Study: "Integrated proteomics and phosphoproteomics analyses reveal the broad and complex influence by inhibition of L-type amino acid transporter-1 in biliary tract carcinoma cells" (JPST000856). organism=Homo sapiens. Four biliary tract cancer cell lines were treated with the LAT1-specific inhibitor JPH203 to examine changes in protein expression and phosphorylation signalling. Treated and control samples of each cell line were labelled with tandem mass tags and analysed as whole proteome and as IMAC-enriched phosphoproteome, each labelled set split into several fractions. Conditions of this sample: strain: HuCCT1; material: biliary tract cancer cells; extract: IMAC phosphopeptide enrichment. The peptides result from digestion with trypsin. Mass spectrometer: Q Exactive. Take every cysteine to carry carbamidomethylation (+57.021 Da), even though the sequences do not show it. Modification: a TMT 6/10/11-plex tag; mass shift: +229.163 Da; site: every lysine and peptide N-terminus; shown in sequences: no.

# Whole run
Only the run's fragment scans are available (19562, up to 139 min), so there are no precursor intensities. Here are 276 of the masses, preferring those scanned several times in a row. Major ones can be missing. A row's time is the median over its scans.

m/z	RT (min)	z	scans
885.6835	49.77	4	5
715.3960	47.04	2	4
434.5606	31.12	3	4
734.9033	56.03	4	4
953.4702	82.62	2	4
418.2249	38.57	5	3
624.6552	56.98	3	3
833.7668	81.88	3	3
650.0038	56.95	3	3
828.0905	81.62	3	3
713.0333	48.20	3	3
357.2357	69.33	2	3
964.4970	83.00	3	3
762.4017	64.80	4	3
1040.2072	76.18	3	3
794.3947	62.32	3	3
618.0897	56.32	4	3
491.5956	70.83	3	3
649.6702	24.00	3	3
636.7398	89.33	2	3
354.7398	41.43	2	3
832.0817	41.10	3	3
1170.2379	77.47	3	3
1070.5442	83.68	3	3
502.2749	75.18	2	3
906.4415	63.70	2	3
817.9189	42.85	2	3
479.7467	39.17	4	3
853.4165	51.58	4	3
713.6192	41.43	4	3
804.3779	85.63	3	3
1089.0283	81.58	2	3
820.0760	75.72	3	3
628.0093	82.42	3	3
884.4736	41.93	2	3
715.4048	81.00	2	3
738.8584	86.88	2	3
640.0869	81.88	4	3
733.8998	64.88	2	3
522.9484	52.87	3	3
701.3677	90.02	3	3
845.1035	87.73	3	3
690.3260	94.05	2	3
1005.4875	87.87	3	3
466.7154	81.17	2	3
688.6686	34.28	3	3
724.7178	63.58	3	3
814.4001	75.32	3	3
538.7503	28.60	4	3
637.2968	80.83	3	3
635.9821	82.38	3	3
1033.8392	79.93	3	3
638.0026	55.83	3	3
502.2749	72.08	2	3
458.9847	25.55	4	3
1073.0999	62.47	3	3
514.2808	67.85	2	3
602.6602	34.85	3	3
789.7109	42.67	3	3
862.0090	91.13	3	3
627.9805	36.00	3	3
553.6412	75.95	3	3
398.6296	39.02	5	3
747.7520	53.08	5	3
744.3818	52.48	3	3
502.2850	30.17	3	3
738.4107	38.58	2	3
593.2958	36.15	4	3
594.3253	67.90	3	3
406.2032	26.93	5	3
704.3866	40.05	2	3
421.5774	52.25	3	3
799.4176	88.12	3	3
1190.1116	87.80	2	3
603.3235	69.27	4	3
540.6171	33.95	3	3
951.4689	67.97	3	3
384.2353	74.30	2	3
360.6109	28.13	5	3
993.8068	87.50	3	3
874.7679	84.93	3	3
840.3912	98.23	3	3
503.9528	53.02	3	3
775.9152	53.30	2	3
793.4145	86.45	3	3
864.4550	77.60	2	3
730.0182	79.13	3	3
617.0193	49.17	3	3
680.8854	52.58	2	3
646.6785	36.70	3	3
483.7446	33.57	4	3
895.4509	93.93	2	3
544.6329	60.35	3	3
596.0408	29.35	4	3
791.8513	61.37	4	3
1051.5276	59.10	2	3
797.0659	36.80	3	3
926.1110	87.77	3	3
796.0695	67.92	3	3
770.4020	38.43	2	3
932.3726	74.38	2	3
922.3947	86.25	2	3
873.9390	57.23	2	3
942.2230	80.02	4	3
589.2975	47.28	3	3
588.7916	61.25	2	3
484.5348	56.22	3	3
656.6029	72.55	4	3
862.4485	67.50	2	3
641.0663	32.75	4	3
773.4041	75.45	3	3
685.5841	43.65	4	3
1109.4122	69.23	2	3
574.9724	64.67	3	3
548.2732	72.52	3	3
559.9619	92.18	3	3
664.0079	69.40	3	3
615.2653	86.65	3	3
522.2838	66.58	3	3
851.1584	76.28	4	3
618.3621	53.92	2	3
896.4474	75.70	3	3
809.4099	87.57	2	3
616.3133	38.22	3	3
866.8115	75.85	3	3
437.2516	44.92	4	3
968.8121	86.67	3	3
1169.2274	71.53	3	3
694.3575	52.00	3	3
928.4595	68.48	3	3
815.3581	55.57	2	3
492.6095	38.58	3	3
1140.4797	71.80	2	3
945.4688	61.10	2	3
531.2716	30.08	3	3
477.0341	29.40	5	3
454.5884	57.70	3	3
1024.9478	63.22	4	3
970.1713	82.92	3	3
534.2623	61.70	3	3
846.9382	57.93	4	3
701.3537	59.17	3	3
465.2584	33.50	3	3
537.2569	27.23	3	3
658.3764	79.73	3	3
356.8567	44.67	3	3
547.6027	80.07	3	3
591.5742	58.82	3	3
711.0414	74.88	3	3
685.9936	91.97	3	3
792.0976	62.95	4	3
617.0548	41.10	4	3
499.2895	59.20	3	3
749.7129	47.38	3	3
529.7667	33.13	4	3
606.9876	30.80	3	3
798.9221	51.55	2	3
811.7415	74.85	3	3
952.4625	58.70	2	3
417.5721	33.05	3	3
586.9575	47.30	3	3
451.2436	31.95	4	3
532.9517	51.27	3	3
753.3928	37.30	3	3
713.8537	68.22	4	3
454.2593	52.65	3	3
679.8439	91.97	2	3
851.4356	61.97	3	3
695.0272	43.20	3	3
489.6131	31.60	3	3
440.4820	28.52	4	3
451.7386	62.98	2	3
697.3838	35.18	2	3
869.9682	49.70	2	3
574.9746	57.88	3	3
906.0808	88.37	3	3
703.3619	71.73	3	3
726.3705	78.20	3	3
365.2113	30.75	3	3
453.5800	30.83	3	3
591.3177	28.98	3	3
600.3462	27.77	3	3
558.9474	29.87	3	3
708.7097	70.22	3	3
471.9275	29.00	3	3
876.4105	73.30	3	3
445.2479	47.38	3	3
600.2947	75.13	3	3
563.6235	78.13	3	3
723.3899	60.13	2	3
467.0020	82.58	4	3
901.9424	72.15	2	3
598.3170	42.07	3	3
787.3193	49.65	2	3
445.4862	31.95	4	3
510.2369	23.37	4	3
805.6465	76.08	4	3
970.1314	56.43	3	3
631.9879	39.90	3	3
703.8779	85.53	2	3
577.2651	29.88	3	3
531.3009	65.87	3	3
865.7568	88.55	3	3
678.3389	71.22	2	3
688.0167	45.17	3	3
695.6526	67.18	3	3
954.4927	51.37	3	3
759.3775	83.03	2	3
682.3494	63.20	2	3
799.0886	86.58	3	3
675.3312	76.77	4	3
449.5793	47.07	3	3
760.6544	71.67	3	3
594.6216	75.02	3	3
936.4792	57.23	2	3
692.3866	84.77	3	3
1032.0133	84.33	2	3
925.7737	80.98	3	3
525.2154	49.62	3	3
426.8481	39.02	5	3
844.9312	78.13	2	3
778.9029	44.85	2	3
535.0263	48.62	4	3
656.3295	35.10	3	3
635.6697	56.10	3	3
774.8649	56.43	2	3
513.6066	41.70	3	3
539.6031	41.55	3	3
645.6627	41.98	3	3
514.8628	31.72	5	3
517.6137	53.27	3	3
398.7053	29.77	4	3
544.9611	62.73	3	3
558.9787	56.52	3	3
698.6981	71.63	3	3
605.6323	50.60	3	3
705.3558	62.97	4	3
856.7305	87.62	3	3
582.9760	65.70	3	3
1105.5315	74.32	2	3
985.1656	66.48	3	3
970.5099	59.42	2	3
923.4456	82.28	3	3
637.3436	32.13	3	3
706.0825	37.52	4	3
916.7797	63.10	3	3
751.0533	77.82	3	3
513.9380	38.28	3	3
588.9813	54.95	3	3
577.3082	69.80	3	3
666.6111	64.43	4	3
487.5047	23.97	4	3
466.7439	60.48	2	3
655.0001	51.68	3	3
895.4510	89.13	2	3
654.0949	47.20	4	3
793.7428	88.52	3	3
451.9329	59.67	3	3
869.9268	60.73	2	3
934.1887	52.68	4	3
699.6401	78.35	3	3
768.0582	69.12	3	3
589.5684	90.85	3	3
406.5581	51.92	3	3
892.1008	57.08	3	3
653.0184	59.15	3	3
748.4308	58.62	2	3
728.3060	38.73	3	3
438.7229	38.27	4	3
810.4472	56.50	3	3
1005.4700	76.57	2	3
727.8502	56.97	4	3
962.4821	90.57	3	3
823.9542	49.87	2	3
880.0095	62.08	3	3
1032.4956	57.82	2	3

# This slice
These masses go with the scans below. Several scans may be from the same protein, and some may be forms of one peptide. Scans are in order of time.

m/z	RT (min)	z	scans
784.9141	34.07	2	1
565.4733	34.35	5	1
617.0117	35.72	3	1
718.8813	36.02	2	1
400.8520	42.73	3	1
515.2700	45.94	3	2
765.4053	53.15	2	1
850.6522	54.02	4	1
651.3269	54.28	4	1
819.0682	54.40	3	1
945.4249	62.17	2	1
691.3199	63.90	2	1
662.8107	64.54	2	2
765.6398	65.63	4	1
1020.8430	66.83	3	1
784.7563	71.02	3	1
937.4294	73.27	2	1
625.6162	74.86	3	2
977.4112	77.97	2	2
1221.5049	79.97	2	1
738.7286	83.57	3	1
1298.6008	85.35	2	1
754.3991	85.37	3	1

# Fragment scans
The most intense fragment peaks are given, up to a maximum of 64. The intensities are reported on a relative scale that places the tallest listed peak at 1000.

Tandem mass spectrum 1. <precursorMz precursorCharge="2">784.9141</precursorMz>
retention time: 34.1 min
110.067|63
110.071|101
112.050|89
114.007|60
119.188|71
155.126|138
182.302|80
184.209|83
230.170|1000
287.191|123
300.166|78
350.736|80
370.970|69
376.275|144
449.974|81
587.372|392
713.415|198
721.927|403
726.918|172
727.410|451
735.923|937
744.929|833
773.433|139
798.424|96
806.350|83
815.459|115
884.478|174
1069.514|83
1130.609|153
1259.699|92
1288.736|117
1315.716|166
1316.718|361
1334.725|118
Ions assigned: [(230.17, "whole tag"), (735.92, "p-H3PO4^2"), (587.37, "y3"), (884.48, "b7-H3PO4"), (376.28, "y1"), (287.19, "b1"), (815.46, "b6"), (798.42, "b6-NH3")]
Best hit: GPSTSRS(+79.97)PNK
Confidence: 0.90
Next best: n/a
Protein: a variant or close relative of Citron Rho-interacting kinase (CIT, O14578)

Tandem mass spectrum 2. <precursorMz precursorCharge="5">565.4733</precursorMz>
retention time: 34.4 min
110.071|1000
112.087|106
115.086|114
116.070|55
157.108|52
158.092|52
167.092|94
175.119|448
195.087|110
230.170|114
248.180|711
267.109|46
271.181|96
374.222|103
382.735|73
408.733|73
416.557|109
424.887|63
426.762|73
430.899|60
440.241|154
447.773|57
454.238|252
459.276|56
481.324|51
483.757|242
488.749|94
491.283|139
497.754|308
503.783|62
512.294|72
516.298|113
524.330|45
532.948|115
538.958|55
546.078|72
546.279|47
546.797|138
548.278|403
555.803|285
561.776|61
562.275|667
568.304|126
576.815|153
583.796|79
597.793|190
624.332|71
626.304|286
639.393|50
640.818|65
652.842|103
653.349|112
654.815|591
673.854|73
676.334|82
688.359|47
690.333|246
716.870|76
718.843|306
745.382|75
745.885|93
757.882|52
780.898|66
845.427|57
Ions assigned: -
Best hit: none found

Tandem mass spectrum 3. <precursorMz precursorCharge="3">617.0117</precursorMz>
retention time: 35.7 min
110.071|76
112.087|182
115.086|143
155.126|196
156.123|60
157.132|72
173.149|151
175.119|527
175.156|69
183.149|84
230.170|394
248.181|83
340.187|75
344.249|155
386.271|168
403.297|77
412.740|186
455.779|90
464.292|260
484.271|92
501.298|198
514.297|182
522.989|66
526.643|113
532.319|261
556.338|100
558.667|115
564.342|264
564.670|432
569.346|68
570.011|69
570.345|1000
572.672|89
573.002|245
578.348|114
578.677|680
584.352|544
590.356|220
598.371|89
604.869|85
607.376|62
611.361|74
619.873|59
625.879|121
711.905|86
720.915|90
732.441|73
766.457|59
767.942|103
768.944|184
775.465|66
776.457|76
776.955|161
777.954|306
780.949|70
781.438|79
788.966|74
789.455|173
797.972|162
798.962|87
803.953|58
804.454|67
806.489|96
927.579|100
Ions assigned: [(584.35, "p-H3PO4^3"), (175.12, "y1"), (230.17, "whole tag"), (464.29, "b4-H3PO4^2"), (501.30, "b2"), (412.74, "y7^2"), (112.09, "imm R-NH3"), (514.30, "y4"), (386.27, "b1"), (625.88, "y9-H3PO4^2"), (927.58, "b4-H3PO4"), (484.27, "b2-NH3"), (340.19, "internal PLE"), (788.97, "b10-H3PO4^2")]
Best hit: RDKS(+79.97)PGRPLER
Confidence: 0.99
Next best: n/a
Protein: Citron Rho-interacting kinase (CIT, O14578)

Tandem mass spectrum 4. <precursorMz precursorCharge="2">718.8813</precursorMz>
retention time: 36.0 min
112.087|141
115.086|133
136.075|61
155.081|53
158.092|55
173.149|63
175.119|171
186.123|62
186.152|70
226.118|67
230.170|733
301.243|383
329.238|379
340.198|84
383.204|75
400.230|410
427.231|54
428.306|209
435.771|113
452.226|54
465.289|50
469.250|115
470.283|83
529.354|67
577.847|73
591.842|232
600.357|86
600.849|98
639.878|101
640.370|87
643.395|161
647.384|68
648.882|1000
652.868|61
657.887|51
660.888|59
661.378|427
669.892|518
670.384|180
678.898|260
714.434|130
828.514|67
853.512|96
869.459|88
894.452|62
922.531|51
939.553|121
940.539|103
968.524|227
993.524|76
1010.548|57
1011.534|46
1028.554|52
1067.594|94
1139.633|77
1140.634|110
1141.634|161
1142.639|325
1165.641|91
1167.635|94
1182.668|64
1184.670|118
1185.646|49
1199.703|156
Ions assigned: [(230.17, "whole tag"), (669.89, "p-H3PO4^2"), (400.23, "y4"), (301.24, "a1"), (329.24, "b1"), (428.31, "b2"), (175.12, "y1"), (643.40, "b4"), (112.09, "imm R-NH3"), (714.43, "b5"), (939.55, "b7-H3PO4"), (469.25, "y5-H3PO4"), (435.77, "b6^2"), (853.51, "b6-NH3"), (470.28, "b7-H3PO4^2"), (383.20, "y4-NH3"), (226.12, "internal PGA"), (529.35, "b3"), (1010.55, "y10-H3PO4"), (158.09, "y1-NH3")]
Best hit: VVTNARS(+79.97)PGAR
Confidence: 0.99
Next best: n/a
Protein: Scaffold attachment factor B1 (SAFB, Q15424) (or a close relative)

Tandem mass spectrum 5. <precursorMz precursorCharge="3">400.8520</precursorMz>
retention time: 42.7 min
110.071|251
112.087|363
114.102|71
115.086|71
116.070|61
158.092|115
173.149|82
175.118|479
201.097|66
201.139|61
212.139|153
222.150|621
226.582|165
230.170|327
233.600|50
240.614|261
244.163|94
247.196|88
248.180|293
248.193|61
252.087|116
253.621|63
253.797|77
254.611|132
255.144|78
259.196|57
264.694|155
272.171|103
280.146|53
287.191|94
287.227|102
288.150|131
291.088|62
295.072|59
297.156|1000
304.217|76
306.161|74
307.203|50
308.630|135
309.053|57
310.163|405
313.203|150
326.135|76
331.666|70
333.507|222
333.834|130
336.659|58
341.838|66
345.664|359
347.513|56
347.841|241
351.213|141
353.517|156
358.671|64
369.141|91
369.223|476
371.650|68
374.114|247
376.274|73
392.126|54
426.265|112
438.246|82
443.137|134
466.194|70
Ions assigned: -
Best hit: no reliable match

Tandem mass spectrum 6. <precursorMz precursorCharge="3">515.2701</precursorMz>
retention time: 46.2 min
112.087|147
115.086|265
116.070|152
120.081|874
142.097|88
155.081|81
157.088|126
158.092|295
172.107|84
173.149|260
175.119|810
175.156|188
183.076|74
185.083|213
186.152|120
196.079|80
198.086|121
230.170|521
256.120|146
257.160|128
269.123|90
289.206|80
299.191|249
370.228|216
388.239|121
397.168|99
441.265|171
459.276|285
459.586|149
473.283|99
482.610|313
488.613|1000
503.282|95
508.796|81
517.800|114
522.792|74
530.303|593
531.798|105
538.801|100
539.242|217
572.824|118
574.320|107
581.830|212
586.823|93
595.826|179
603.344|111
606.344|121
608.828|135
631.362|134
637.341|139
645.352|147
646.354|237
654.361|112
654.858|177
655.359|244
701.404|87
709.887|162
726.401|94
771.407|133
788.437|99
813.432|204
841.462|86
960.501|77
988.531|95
Ions assigned: -
Best hit: none found

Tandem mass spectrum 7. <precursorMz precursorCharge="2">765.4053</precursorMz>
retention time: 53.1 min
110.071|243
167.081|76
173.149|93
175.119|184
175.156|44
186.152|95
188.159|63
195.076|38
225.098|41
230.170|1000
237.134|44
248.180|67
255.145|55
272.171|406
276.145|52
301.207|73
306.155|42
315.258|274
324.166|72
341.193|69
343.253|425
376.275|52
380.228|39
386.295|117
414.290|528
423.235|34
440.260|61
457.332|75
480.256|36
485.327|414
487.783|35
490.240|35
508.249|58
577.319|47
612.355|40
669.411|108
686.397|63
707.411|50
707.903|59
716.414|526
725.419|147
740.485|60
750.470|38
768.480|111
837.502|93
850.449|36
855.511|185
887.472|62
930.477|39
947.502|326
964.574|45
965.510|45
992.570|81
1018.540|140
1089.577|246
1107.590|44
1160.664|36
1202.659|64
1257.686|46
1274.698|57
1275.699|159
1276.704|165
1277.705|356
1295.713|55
Ions assigned: [(230.17, "whole tag"), (414.29, "b2"), (716.41, "p-H3PO4^2"), (343.25, "b1"), (485.33, "b3"), (272.17, "y2"), (947.50, "y9-H3PO4"), (315.26, "a1"), (1089.58, "y11-H3PO4"), (110.07, "imm H"), (855.51, "b7"), (175.12, "y1"), (1018.54, "y10-H3PO4"), (386.30, "a2"), (768.48, "b6"), (669.41, "b5"), (837.50, "b7-H2O"), (992.57, "b8"), (457.33, "a3"), (324.17, "internal VSH"), (341.19, "y3-H3PO4"), (440.26, "y4-H3PO4"), (740.49, "a6"), (508.25, "internal PSVSH"), (255.15, "y2-NH3"), (577.32, "y5-H3PO4"), (964.57, "a8"), (237.13, "internal HV"), (306.16, "internal VSH-H2O"), (225.10, "internal SH"), (750.47, "b6-H2O"), (1160.66, "b10-H3PO4"), (850.45, "y8-H3PO4"), (487.78, "b8-H2O^2"), (423.24, "internal VSHV")]
Best hit: LAAPSVSHVS(+79.97)PR
Confidence: 0.99
Next best: n/a
Protein: ATR-interacting protein (ATRIP, Q8WXE1)

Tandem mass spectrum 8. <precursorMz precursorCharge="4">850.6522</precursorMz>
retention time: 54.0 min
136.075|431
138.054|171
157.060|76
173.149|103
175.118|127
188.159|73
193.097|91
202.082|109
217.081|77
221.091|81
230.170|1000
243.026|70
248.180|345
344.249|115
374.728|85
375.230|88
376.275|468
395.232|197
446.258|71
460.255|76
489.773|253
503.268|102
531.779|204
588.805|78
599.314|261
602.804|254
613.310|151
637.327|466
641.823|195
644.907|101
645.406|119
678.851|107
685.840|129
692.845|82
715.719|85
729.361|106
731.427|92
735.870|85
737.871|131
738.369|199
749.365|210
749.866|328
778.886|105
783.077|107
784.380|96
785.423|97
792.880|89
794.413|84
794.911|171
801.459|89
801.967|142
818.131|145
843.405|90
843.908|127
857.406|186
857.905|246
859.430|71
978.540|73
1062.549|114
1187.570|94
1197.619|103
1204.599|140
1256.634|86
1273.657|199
Ions assigned: [(230.17, "whole tag"), (376.28, "y1"), (637.33, "y9-H3PO4^2"), (136.08, "imm Y"), (749.87, "b12^2 M+1"), (489.77, "y6^2"), (857.91, "b14^2 M+1"), (749.37, "b12^2"), (531.78, "b8^2"), (738.37, "y11-H3PO4^2 M+1"), (1273.66, "y9-H3PO4"), (641.82, "b10^2"), (857.41, "b14^2"), (794.91, "y12-H3PO4^2 M+1"), (613.31, "b9^2"), (737.87, "y11-H3PO4^2"), (843.91, "y12^2 M+1"), (1062.55, "b8"), (503.27, "b7^2"), (731.43, "y4-NH3"), (843.41, "y12^2"), (792.88, "b13^2"), (375.23, "y4^2 M+1"), (374.73, "y4^2"), (794.41, "y12-H3PO4^2"), (588.81, "y8-H3PO4^2"), (978.54, "y6")]
Best hit: RGPNYTSGYGTNSELSNPS(+79.97)ETESERK via the M+1 peak
Confidence: 0.98
Next best: n/a
Protein: RNA-binding protein FXR1 (FXR1, P51114)

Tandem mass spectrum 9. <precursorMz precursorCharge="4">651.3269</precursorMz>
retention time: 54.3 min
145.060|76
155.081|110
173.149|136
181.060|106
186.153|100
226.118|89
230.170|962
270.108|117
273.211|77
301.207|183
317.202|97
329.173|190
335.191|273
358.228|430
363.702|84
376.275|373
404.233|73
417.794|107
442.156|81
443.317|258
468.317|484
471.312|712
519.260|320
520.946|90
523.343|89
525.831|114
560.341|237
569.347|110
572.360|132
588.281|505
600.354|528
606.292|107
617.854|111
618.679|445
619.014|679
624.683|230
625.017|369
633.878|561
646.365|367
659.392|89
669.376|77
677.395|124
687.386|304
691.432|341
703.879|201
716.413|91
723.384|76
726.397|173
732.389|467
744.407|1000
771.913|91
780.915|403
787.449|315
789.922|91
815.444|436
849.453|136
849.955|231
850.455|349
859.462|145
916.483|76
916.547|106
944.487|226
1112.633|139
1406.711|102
Ions assigned: [(744.41, "b6"), (230.17, "whole tag"), (471.31, "b3"), (600.35, "b4"), (468.32, "y4^2"), (732.39, "y10-H3PO4^2"), (815.44, "b7"), (358.23, "b2"), (780.92, "y11-H3PO4^2"), (376.28, "y1"), (646.37, "y8-H3PO4^2"), (787.45, "a7"), (687.39, "b5"), (443.32, "a3"), (560.34, "y6-H3PO4^2"), (944.49, "b8"), (703.88, "y9-H3PO4^2"), (301.21, "b1"), (726.40, "b6-H2O"), (572.36, "a4"), (270.11, "internal PGD"), (525.83, "y5^2"), (617.85, "y7-H3PO4^2"), (155.08, "internal PG"), (417.79, "y3^2"), (716.41, "a6"), (659.39, "a5"), (442.16, "internal PGDGD"), (273.21, "a1"), (669.38, "b5-H2O"), (145.06, "internal SG")]
Best hit: AGLESGAEPGDGDS(+79.97)DTTKK
Confidence: 0.98
Next best: n/a
Protein: H/ACA ribonucleoprotein complex subunit DKC1 (DKC1, O60832)

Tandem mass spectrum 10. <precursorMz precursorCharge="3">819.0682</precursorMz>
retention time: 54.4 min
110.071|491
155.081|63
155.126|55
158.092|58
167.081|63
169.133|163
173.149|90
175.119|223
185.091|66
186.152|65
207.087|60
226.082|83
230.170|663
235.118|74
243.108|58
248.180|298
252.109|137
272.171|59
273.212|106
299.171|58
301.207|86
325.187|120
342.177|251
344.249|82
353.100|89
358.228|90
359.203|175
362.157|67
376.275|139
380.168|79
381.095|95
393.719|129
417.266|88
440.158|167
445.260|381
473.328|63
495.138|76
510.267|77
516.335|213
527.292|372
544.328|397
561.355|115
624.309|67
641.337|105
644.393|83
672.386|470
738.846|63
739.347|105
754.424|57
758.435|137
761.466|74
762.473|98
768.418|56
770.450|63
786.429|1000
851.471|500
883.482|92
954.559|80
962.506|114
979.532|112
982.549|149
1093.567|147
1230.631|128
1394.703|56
Ions assigned: [(786.43, "b6"), (230.17, "whole tag"), (851.47, "y8"), (110.07, "imm H"), (672.39, "b5"), (544.33, "b4"), (445.26, "b3"), (527.29, "y5"), (342.18, "y3-NH3"), (175.12, "y1"), (516.34, "a4"), (359.20, "y3"), (440.16, "internal PVY(+79.97)"), (982.55, "b8"), (1093.57, "y10"), (252.11, "internal HN"), (758.44, "a6"), (1230.63, "y11"), (325.19, "internal PLN"), (962.51, "y9-NH3"), (979.53, "y9"), (273.21, "a1"), (641.34, "y6"), (739.35, "b11^2 M+1"), (381.10, "internal Y(+79.97)H"), (883.48, "b7"), (358.23, "b2"), (353.10, "internal Y(+79.97)H-CO"), (417.27, "a3"), (301.21, "b1"), (644.39, "a5"), (954.56, "a8"), (380.17, "internal HNQ"), (510.27, "y5-NH3"), (495.14, "internal Y(+79.97)HN"), (624.31, "y6-NH3"), (185.09, "internal PS"), (738.85, "b11^2"), (167.08, "internal PS-H2O"), (158.09, "y1-NH3"), (243.11, "internal QN"), (754.42, "y7"), (768.42, "b6-H2O")]
Best hit: AGSVQNPVY(+79.97)HNQPLNPAPSR
Confidence: 0.99
Next best: n/a
Protein: Epidermal growth factor receptor (EGFR, P00533)

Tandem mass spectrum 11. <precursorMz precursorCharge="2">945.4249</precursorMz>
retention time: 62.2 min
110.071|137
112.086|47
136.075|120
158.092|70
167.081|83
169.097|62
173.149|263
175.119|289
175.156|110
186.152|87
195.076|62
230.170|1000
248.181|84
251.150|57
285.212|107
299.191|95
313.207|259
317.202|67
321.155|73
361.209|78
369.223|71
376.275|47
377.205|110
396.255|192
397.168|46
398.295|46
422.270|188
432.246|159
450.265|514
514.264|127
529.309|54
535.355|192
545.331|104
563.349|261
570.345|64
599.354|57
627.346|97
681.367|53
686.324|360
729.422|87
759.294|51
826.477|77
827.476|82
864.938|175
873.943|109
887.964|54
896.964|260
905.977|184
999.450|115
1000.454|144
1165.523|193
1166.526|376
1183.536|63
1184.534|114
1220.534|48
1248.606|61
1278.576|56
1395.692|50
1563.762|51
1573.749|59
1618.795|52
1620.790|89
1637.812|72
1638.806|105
Ions assigned: [(230.17, "whole tag"), (450.27, "b2-CH4SO"), (686.32, "y5"), (175.12, "y1"), (563.35, "b3-CH4SO"), (1165.52, "y10-H3PO4"), (1000.45, "y8 M+1"), (110.07, "imm H"), (514.26, "b2"), (136.08, "imm Y"), (999.45, "y8"), (377.21, "b1"), (627.35, "b3"), (321.16, "y2-NH3"), (158.09, "y1-NH3"), (599.35, "a3"), (112.09, "imm R-NH3")]
Best hit: M(+15.99)HLPS(+79.97)PTDSNFYR
Confidence: 0.98
Next best: n/a
Protein: Epidermal growth factor receptor (EGFR, P00533)

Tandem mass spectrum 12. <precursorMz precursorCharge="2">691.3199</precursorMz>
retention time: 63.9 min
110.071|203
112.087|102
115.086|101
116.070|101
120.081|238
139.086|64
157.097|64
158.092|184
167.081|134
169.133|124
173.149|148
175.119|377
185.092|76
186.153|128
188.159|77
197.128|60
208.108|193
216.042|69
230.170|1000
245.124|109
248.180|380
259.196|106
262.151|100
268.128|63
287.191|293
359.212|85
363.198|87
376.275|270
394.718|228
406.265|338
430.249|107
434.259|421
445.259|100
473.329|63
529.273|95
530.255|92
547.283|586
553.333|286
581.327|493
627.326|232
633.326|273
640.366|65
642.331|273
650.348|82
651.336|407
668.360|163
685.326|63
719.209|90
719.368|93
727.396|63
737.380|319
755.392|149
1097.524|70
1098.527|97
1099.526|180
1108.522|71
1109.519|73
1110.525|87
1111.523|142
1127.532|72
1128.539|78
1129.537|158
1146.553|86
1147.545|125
Ions assigned: [(230.17, "whole tag"), (547.28, "y5"), (581.33, "b3"), (434.26, "b2"), (175.12, "y1"), (406.27, "a2"), (737.38, "b5-H3PO4"), (287.19, "b1"), (553.33, "a3"), (642.33, "p-H3PO4^2"), (120.08, "imm F"), (158.09, "y1-NH3"), (668.36, "b4"), (167.08, "internal PS-H2O"), (245.12, "y2-NH3"), (259.20, "a1"), (112.09, "imm R-NH3"), (262.15, "y2"), (529.27, "y5-H2O"), (530.26, "y5-NH3"), (363.20, "y3"), (650.35, "b4-H2O"), (185.09, "internal PS"), (640.37, "a4"), (157.10, "internal PS-CO")]
Best hit: GFFSS(+79.97)PSTSR
Confidence: 0.95
Next best: n/a
Protein: Epidermal growth factor receptor (EGFR, P00533)

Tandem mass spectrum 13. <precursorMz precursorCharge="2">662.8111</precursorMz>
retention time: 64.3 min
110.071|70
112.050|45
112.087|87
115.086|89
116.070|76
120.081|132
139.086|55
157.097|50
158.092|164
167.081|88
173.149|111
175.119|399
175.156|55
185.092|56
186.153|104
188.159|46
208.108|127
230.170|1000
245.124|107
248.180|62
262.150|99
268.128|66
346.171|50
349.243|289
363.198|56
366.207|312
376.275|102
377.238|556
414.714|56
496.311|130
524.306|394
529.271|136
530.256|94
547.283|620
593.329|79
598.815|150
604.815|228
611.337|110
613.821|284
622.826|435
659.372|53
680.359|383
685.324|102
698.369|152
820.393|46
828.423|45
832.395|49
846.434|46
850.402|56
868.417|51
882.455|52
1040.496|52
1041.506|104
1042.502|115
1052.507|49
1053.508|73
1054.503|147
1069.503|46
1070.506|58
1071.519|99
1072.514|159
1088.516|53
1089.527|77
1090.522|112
Relative to scan 12, the neutral mass is about 57.02 Da lighter. Shared peaks include that scan's y1, y2, y3 and y5. Shifted by that mass: scan 12's b2 to 377.24 (b1 here), b3 to 524.31 (b2 here), b4 to 611.34 (b3 here).
Ions assigned: [(230.17, "whole tag"), (547.28, "y5"), (377.24, "b1"), (175.12, "y1"), (524.31, "b2"), (680.36, "b4-H3PO4"), (349.24, "a1"), (613.82, "p-H3PO4^2"), (158.09, "y1-NH3"), (529.27, "y5-H2O"), (120.08, "imm F"), (496.31, "a2"), (611.34, "b3"), (245.12, "y2-NH3"), (262.15, "y2"), (530.26, "y5-NH3"), (167.08, "internal PS-H2O"), (112.09, "imm R-NH3"), (593.33, "b3-H2O"), (363.20, "y3"), (185.09, "internal PS"), (850.40, "y8-H3PO4"), (157.10, "internal PS-CO"), (346.17, "y3-NH3")]
Best hit: FFSS(+79.97)PSTSR
Confidence: 0.98
Next best: n/a
Protein: Epidermal growth factor receptor (EGFR, P00533)

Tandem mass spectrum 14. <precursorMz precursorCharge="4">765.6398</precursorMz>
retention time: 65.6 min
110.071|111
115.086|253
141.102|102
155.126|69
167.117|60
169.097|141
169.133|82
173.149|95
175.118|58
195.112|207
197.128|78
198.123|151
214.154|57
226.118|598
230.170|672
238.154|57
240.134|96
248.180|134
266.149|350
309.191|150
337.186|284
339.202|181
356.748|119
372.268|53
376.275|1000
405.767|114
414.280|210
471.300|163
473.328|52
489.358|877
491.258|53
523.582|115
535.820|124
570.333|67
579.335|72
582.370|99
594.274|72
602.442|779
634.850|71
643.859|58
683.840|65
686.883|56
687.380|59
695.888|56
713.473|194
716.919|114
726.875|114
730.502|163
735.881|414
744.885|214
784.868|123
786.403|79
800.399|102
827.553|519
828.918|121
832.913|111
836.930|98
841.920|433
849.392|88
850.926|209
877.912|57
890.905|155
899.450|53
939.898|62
Ions assigned: [(376.28, "y1"), (489.36, "y2"), (602.44, "y3"), (230.17, "whole tag"), (226.12, "internal PQ"), (827.55, "y5"), (266.15, "internal PPA"), (337.19, "internal PPAA"), (414.28, "y5^2"), (195.11, "internal PP"), (713.47, "y4-NH3"), (339.20, "internal PQL"), (730.50, "y4"), (471.30, "b4-H3PO4^2"), (198.12, "internal PQ-CO"), (169.10, "internal PA"), (535.82, "b5-H3PO4^2"), (784.87, "b9-H3PO4^2"), (405.77, "y5-NH3^2"), (141.10, "internal PA-CO"), (582.37, "y9^2"), (240.13, "internal PAA"), (849.39, "b10-H3PO4^2"), (579.34, "b6-H3PO4^2"), (683.84, "b7-H2O^2"), (939.90, "b11-H2O^2"), (167.12, "internal PP-CO"), (643.86, "b7-H3PO4^2"), (372.27, "b2^2")]
Best hit: KRES(+79.97)ESES(+79.97)DETPPAAPQLIK
Confidence: 0.50
Next best: KRES(+79.97)ESESDET(+79.97)PPAAPQLIK, probability 0.45
The peaks do not settle the modification site.
Protein: H/ACA ribonucleoprotein complex subunit DKC1 (DKC1, O60832)

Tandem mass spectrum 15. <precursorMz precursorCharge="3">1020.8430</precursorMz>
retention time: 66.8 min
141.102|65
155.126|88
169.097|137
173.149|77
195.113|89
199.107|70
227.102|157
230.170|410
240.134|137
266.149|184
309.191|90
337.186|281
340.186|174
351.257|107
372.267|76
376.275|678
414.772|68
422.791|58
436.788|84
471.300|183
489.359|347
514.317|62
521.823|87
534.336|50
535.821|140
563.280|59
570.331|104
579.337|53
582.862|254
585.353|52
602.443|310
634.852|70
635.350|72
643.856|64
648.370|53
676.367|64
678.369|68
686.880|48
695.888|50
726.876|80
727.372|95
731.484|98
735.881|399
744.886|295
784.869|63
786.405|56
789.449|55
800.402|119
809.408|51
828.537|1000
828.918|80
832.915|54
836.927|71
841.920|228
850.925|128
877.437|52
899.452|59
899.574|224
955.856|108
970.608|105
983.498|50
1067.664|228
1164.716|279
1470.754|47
Ions assigned: [(828.54, "y5"), (376.28, "y1"), (230.17, "whole tag"), (489.36, "y2"), (602.44, "y3"), (744.89, "b9-H3PO4^2"), (337.19, "internal PPAA"), (1164.72, "y9"), (582.86, "y9^2"), (1067.66, "y8"), (899.57, "y6"), (266.15, "internal PPA"), (471.30, "b4-H2O^2"), (340.19, "internal PQ(+0.98)L"), (227.10, "internal PQ(+0.98)"), (535.82, "b5-H2O^2"), (240.13, "internal PAA"), (169.10, "internal PA"), (970.61, "y7"), (731.48, "y4"), (195.11, "internal PP"), (436.79, "b3^2"), (372.27, "b2^2"), (199.11, "internal PQ(+0.98)-CO"), (414.77, "y5^2"), (141.10, "internal PA-CO"), (643.86, "b7-H3PO4^2"), (784.87, "b9-H2O^2"), (563.28, "internal PPAAPQ(+0.98)"), (786.41, "y12-H2O^2"), (579.34, "b6-H3PO4^2"), (809.41, "b10-H3PO4^2"), (534.34, "y8^2")]
Best hit: KRESES(+79.97)ESDET(+79.97)PPAAPQ(+0.98)LIK
Confidence: 0.90
Next best: n/a
Protein: H/ACA ribonucleoprotein complex subunit DKC1 (DKC1, O60832)

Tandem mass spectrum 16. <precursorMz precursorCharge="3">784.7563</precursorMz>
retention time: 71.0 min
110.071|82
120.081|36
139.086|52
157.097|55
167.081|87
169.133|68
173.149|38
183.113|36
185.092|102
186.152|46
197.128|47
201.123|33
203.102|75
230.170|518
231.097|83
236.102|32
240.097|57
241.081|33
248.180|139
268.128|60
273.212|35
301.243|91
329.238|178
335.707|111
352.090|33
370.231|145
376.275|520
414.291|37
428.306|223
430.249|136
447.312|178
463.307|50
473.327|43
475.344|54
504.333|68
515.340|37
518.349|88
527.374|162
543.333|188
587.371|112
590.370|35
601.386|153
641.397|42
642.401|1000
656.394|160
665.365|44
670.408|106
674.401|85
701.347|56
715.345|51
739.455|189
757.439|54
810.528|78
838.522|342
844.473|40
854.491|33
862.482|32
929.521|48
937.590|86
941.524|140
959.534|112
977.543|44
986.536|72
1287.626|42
Ions assigned: [(642.40, "b4"), (376.28, "y1"), (230.17, "whole tag"), (838.52, "b6"), (428.31, "b2"), (739.46, "b5"), (447.31, "y2"), (329.24, "b1"), (527.37, "b3"), (587.37, "y4-H3PO4"), (959.53, "y8-H3PO4"), (185.09, "internal PS"), (301.24, "a1"), (518.35, "y3"), (167.08, "internal PS-H2O"), (937.59, "b7"), (674.40, "y5-H3PO4"), (231.10, "internal TE"), (810.53, "a6"), (203.10, "internal TE-CO"), (169.13, "internal PV-CO"), (157.10, "internal PS-CO"), (197.13, "internal PV"), (183.11, "internal VT-H2O"), (201.12, "internal VT"), (862.48, "y7-H3PO4")]
Best hit: VVVDPVVTEQPSTSS(+79.97)AAK
Confidence: 0.65
Next best: VVVDPVVT(+79.97)EQPSTSSAAK, probability 0.15; VVVDPVVTEQPSTS(+79.97)SAAK, probability 0.10
The peaks do not settle the modification site.
Protein: PH-interacting protein (PHIP, Q8WWQ0)

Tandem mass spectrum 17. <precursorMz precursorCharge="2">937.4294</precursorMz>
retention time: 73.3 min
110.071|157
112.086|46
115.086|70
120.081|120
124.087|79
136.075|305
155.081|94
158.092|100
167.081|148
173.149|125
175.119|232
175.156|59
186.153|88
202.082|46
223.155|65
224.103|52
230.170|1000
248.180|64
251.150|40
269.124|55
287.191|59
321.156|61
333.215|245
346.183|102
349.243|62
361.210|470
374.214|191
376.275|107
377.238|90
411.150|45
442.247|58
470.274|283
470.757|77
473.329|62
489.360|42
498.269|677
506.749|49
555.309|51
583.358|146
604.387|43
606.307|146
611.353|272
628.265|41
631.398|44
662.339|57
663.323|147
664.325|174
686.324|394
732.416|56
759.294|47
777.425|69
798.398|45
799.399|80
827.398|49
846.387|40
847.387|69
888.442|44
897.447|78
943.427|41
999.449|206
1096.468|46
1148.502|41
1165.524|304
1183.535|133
Compared with scan 11, this peptide measures about 15.99 Da lighter. Recurring here: that scan's y1, y5 and y8. Moved by the same mass: scan 11's b1 to 361.21, b2 to 498.27, b3 to 611.35.
Ions assigned: [(230.17, "whole tag"), (498.27, "b2"), (361.21, "b1"), (686.32, "y5"), (136.08, "imm Y"), (1165.52, "y10-H3PO4"), (470.27, "a2"), (611.35, "b3"), (333.22, "a1"), (175.12, "y1"), (999.45, "y8"), (110.07, "imm H"), (583.36, "a3"), (120.08, "imm F"), (158.09, "y1-NH3"), (777.43, "b5-H3PO4"), (223.16, "internal HL-CO"), (321.16, "y2-NH3"), (112.09, "imm R-NH3"), (202.08, "internal SN"), (888.44, "p-H3PO4^2"), (251.15, "internal HL")]
Best hit: MHLPS(+79.97)PTDSNFYR
Confidence: 0.99
Next best: n/a
Protein: Epidermal growth factor receptor (EGFR, P00533)

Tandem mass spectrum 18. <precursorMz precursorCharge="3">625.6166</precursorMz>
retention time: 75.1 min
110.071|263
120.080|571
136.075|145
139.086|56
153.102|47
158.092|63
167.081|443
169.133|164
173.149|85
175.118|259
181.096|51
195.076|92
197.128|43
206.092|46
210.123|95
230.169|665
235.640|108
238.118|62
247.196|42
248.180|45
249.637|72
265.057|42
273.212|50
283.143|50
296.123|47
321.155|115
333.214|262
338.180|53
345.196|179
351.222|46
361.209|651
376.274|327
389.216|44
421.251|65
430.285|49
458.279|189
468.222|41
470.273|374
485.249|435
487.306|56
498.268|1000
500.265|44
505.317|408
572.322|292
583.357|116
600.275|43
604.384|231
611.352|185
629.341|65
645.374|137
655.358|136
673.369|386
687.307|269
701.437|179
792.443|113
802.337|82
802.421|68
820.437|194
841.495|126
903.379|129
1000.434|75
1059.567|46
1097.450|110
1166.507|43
Ions assigned: [(498.27, "b2"), (230.17, "whole tag"), (361.21, "b1"), (120.08, "imm F"), (485.25, "y3"), (470.27, "a2"), (687.31, "y5"), (110.07, "imm H"), (333.21, "a1"), (175.12, "y1"), (611.35, "b3"), (136.08, "imm Y"), (583.36, "a3"), (321.16, "y2-NH3"), (802.34, "y6"), (249.64, "b2^2"), (158.09, "y1-NH3"), (338.18, "y2"), (389.22, "b5-H2O^2"), (1166.51, "y10-H3PO4"), (600.28, "y4"), (468.22, "y3-NH3")]
Best hit: MHLPSPT(+79.97)DSN(+0.98)FYR
Confidence: 0.45
Next best: none of these, probability 0.55
Protein: Epidermal growth factor receptor (EGFR, P00533), if the peptide is right

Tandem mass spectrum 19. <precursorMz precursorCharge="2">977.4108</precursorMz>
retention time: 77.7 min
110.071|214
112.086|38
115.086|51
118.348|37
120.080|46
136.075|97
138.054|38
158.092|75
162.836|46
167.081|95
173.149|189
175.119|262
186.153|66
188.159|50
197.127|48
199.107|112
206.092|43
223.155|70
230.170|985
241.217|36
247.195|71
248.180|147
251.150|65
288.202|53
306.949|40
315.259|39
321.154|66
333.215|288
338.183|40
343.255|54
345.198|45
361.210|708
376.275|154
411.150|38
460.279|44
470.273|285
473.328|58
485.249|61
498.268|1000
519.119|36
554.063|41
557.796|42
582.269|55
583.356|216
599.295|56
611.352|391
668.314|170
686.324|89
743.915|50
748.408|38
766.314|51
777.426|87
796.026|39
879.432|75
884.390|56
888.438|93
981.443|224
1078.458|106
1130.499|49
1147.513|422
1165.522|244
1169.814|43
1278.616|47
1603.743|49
Against scan 17, this peptide measures about 79.96 Da heavier. Shared peaks include scan 17's b1, b2, b3 and y1.
Ions assigned: [(498.27, "b2"), (230.17, "whole tag"), (361.21, "b1"), (611.35, "b3"), (333.22, "a1"), (470.27, "a2"), (175.12, "y1"), (981.44, "y8-H3PO4"), (583.36, "a3"), (110.07, "imm H"), (668.31, "y5-H3PO4"), (199.11, "internal PT"), (136.08, "imm Y"), (777.43, "b5-H3PO4"), (158.09, "y1-NH3"), (223.16, "internal HL-CO"), (321.15, "y2-NH3"), (251.15, "internal HL"), (485.25, "y3"), (884.39, "y7-H3PO4"), (599.30, "y4"), (582.27, "y4-NH3"), (120.08, "imm F"), (338.18, "y2"), (112.09, "imm R-NH3")]
Best hit: MHLPS(+79.97)PTDS(+79.97)NFYR
Confidence: 0.55
Next best: MHLPS(+79.97)PT(+79.97)DSNFYR, probability 0.40
The peaks do not settle the modification site.
Protein: Epidermal growth factor receptor (EGFR, P00533)

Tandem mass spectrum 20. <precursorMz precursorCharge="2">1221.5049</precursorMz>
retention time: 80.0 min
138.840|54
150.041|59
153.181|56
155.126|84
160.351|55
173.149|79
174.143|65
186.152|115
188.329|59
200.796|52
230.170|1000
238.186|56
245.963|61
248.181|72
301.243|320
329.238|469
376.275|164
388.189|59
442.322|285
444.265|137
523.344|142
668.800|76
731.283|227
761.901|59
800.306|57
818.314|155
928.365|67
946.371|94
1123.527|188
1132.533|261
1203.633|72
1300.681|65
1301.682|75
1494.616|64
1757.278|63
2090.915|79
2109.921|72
Ions assigned: -
Best hit: no peptide assigned

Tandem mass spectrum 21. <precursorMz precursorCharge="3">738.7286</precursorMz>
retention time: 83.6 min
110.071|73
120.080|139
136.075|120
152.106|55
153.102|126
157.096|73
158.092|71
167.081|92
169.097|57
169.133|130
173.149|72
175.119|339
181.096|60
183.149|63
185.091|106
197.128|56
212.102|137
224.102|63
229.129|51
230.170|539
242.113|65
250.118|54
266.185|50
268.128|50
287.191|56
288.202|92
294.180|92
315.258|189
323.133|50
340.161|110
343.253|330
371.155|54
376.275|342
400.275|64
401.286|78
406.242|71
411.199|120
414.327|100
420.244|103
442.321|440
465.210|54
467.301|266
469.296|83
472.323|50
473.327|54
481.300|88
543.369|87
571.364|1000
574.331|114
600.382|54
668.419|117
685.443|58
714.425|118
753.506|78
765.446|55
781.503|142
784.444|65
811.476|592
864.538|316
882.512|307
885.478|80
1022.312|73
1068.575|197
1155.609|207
Ions assigned: [(571.36, "b3"), (811.48, "y7"), (230.17, "whole tag"), (442.32, "b2"), (175.12, "y1"), (343.25, "b1"), (864.54, "b6-H3PO4"), (882.51, "y8"), (1155.61, "y11"), (1068.58, "y10"), (315.26, "a1"), (781.50, "b5"), (212.10, "internal PN"), (411.20, "internal APNQ"), (714.43, "y6"), (668.42, "b4"), (340.16, "internal PNQ"), (185.09, "internal PS"), (414.33, "a2"), (288.20, "y2"), (167.08, "internal PS-H2O"), (543.37, "a3"), (753.51, "a5"), (401.29, "y3"), (157.10, "internal PS-CO"), (406.24, "y7^2"), (158.09, "y1-NH3"), (242.11, "internal PSG"), (224.10, "internal PSG-H2O"), (169.10, "internal AP"), (371.16, "internal PSGE"), (600.38, "y5"), (472.32, "y4")]
Best hit: LVEPLT(+79.97)PSGEAPNQALLR
Confidence: 0.99
Next best: n/a
Protein: Epidermal growth factor receptor (EGFR, P00533)

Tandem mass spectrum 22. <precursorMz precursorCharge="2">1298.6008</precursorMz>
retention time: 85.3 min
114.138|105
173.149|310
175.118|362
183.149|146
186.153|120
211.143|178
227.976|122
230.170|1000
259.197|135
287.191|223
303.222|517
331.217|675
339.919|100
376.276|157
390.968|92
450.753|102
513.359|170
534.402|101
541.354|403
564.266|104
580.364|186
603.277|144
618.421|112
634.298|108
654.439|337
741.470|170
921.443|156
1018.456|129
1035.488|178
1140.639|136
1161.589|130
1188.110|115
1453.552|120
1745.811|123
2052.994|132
Ions assigned: [(230.17, "whole tag"), (331.22, "b1"), (303.22, "a1"), (541.35, "b3"), (175.12, "y1"), (654.44, "b4"), (1035.49, "y9"), (211.14, "internal PL"), (741.47, "b5"), (513.36, "a3"), (921.44, "y8"), (183.15, "internal PL-CO"), (1018.46, "y9-NH3"), (634.30, "y5")]
Best hit: TPLLSS(+79.97)LSATS(+79.97)NNSTVACIDR
Confidence: 0.25
Next best: TPLLSS(+79.97)LS(+79.97)ATSNNSTVACIDR, probability 0.20; TPLLSS(+79.97)LSAT(+79.97)SNNSTVACIDR, probability 0.20; TPLLSSLS(+79.97)ATS(+79.97)NNSTVACIDR, probability 0.10; none of these, probability 0.25
The peaks do not settle the modification site.
Protein: Epidermal growth factor receptor (EGFR, P00533), if the peptide is right

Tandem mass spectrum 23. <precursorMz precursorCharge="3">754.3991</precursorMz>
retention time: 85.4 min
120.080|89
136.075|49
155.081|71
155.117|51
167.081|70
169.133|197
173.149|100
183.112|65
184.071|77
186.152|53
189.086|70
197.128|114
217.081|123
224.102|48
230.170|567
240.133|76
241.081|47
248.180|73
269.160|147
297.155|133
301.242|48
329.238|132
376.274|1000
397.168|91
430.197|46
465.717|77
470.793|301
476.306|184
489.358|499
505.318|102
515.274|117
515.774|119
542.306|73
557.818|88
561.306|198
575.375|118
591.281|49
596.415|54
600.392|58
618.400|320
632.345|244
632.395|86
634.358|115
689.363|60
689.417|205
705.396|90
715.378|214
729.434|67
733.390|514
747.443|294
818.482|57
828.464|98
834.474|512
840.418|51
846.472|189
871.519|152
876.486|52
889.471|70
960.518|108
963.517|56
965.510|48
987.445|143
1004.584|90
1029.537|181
Ions assigned: [(376.27, "y1"), (230.17, "whole tag"), (834.47, "y5"), (747.44, "y4"), (987.45, "b8"), (634.36, "y3"), (505.32, "y2"), (397.17, "b1"), (889.47, "b8-H3PO4"), (729.43, "y4-H2O"), (965.51, "y6")]
Best hit: S(+79.97)PPPGNAGPVIMSIEEK
Confidence: 0.99
Next best: n/a
Protein: Polyadenylate-binding protein 2 (PABPN1, Q86U42) (or a close relative)

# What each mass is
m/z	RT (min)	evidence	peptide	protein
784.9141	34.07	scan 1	GPSTSRS(+79.97)PNK	a variant or close relative of CIT
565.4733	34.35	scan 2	not assigned	-
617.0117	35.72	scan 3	RDKS(+79.97)PGRPLER	CIT
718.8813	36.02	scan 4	VVTNARS(+79.97)PGAR	SAFB (or a close relative)
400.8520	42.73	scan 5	not assigned	-
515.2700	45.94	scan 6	not assigned	-
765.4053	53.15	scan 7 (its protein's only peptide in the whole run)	LAAPSVSHVS(+79.97)PR	ATRIP (rests on one peptide)
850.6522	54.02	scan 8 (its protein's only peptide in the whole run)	RGPNYTSGYGTNSELSNPS(+79.97)ETESERK via the M+1 peak	FXR1 (rests on one peptide)
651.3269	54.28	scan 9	AGLESGAEPGDGDS(+79.97)DTTKK	DKC1
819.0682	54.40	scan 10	AGSVQNPVY(+79.97)HNQPLNPAPSR	EGFR
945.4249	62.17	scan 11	M(+15.99)HLPS(+79.97)PTDSNFYR	EGFR
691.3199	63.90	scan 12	GFFSS(+79.97)PSTSR	EGFR
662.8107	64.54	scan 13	FFSS(+79.97)PSTSR	EGFR
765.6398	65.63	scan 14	KRES(+79.97)ESES(+79.97)DETPPAAPQLIK (site uncertain)	DKC1
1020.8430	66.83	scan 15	KRESES(+79.97)ESDET(+79.97)PPAAPQ(+0.98)LIK	DKC1
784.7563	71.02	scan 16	VVVDPVVTEQPSTSS(+79.97)AAK (site uncertain)	PHIP
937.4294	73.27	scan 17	MHLPS(+79.97)PTDSNFYR	EGFR
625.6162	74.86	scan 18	MHLPSPT(+79.97)DSN(+0.98)FYR (only a guess)	EGFR, if the peptide is right
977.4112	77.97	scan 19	MHLPS(+79.97)PTDS(+79.97)NFYR (site uncertain)	EGFR
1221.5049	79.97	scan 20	not assigned	-
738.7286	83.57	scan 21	LVEPLT(+79.97)PSGEAPNQALLR	EGFR
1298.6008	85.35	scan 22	TPLLSS(+79.97)LSATS(+79.97)NNSTVACIDR (only a guess)	EGFR, if the peptide is right
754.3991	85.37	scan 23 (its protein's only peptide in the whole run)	S(+79.97)PPPGNAGPVIMSIEEK	PABPN1 (or a close relative) (rests on one peptide)

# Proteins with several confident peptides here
- Scans 1 and 3: 2 peptides of Citron Rho-interacting kinase (CIT, O14578) or of its close relatives.
- Scans 9, 14 and 15: 2 peptides of H/ACA ribonucleoprotein complex subunit DKC1 (DKC1, O60832). These scans cover residues 448-467 and 481-499 of its 514 residues.
- Scans 10, 11, 12, 13, 17, 19 and 21: 5 peptides of Epidermal growth factor receptor (EGFR, P00533). These scans cover residues 688-705, 987-999, 1022-1031 and 1102-1121 of its 1210 residues. Scans 18 and 22 may belong here too.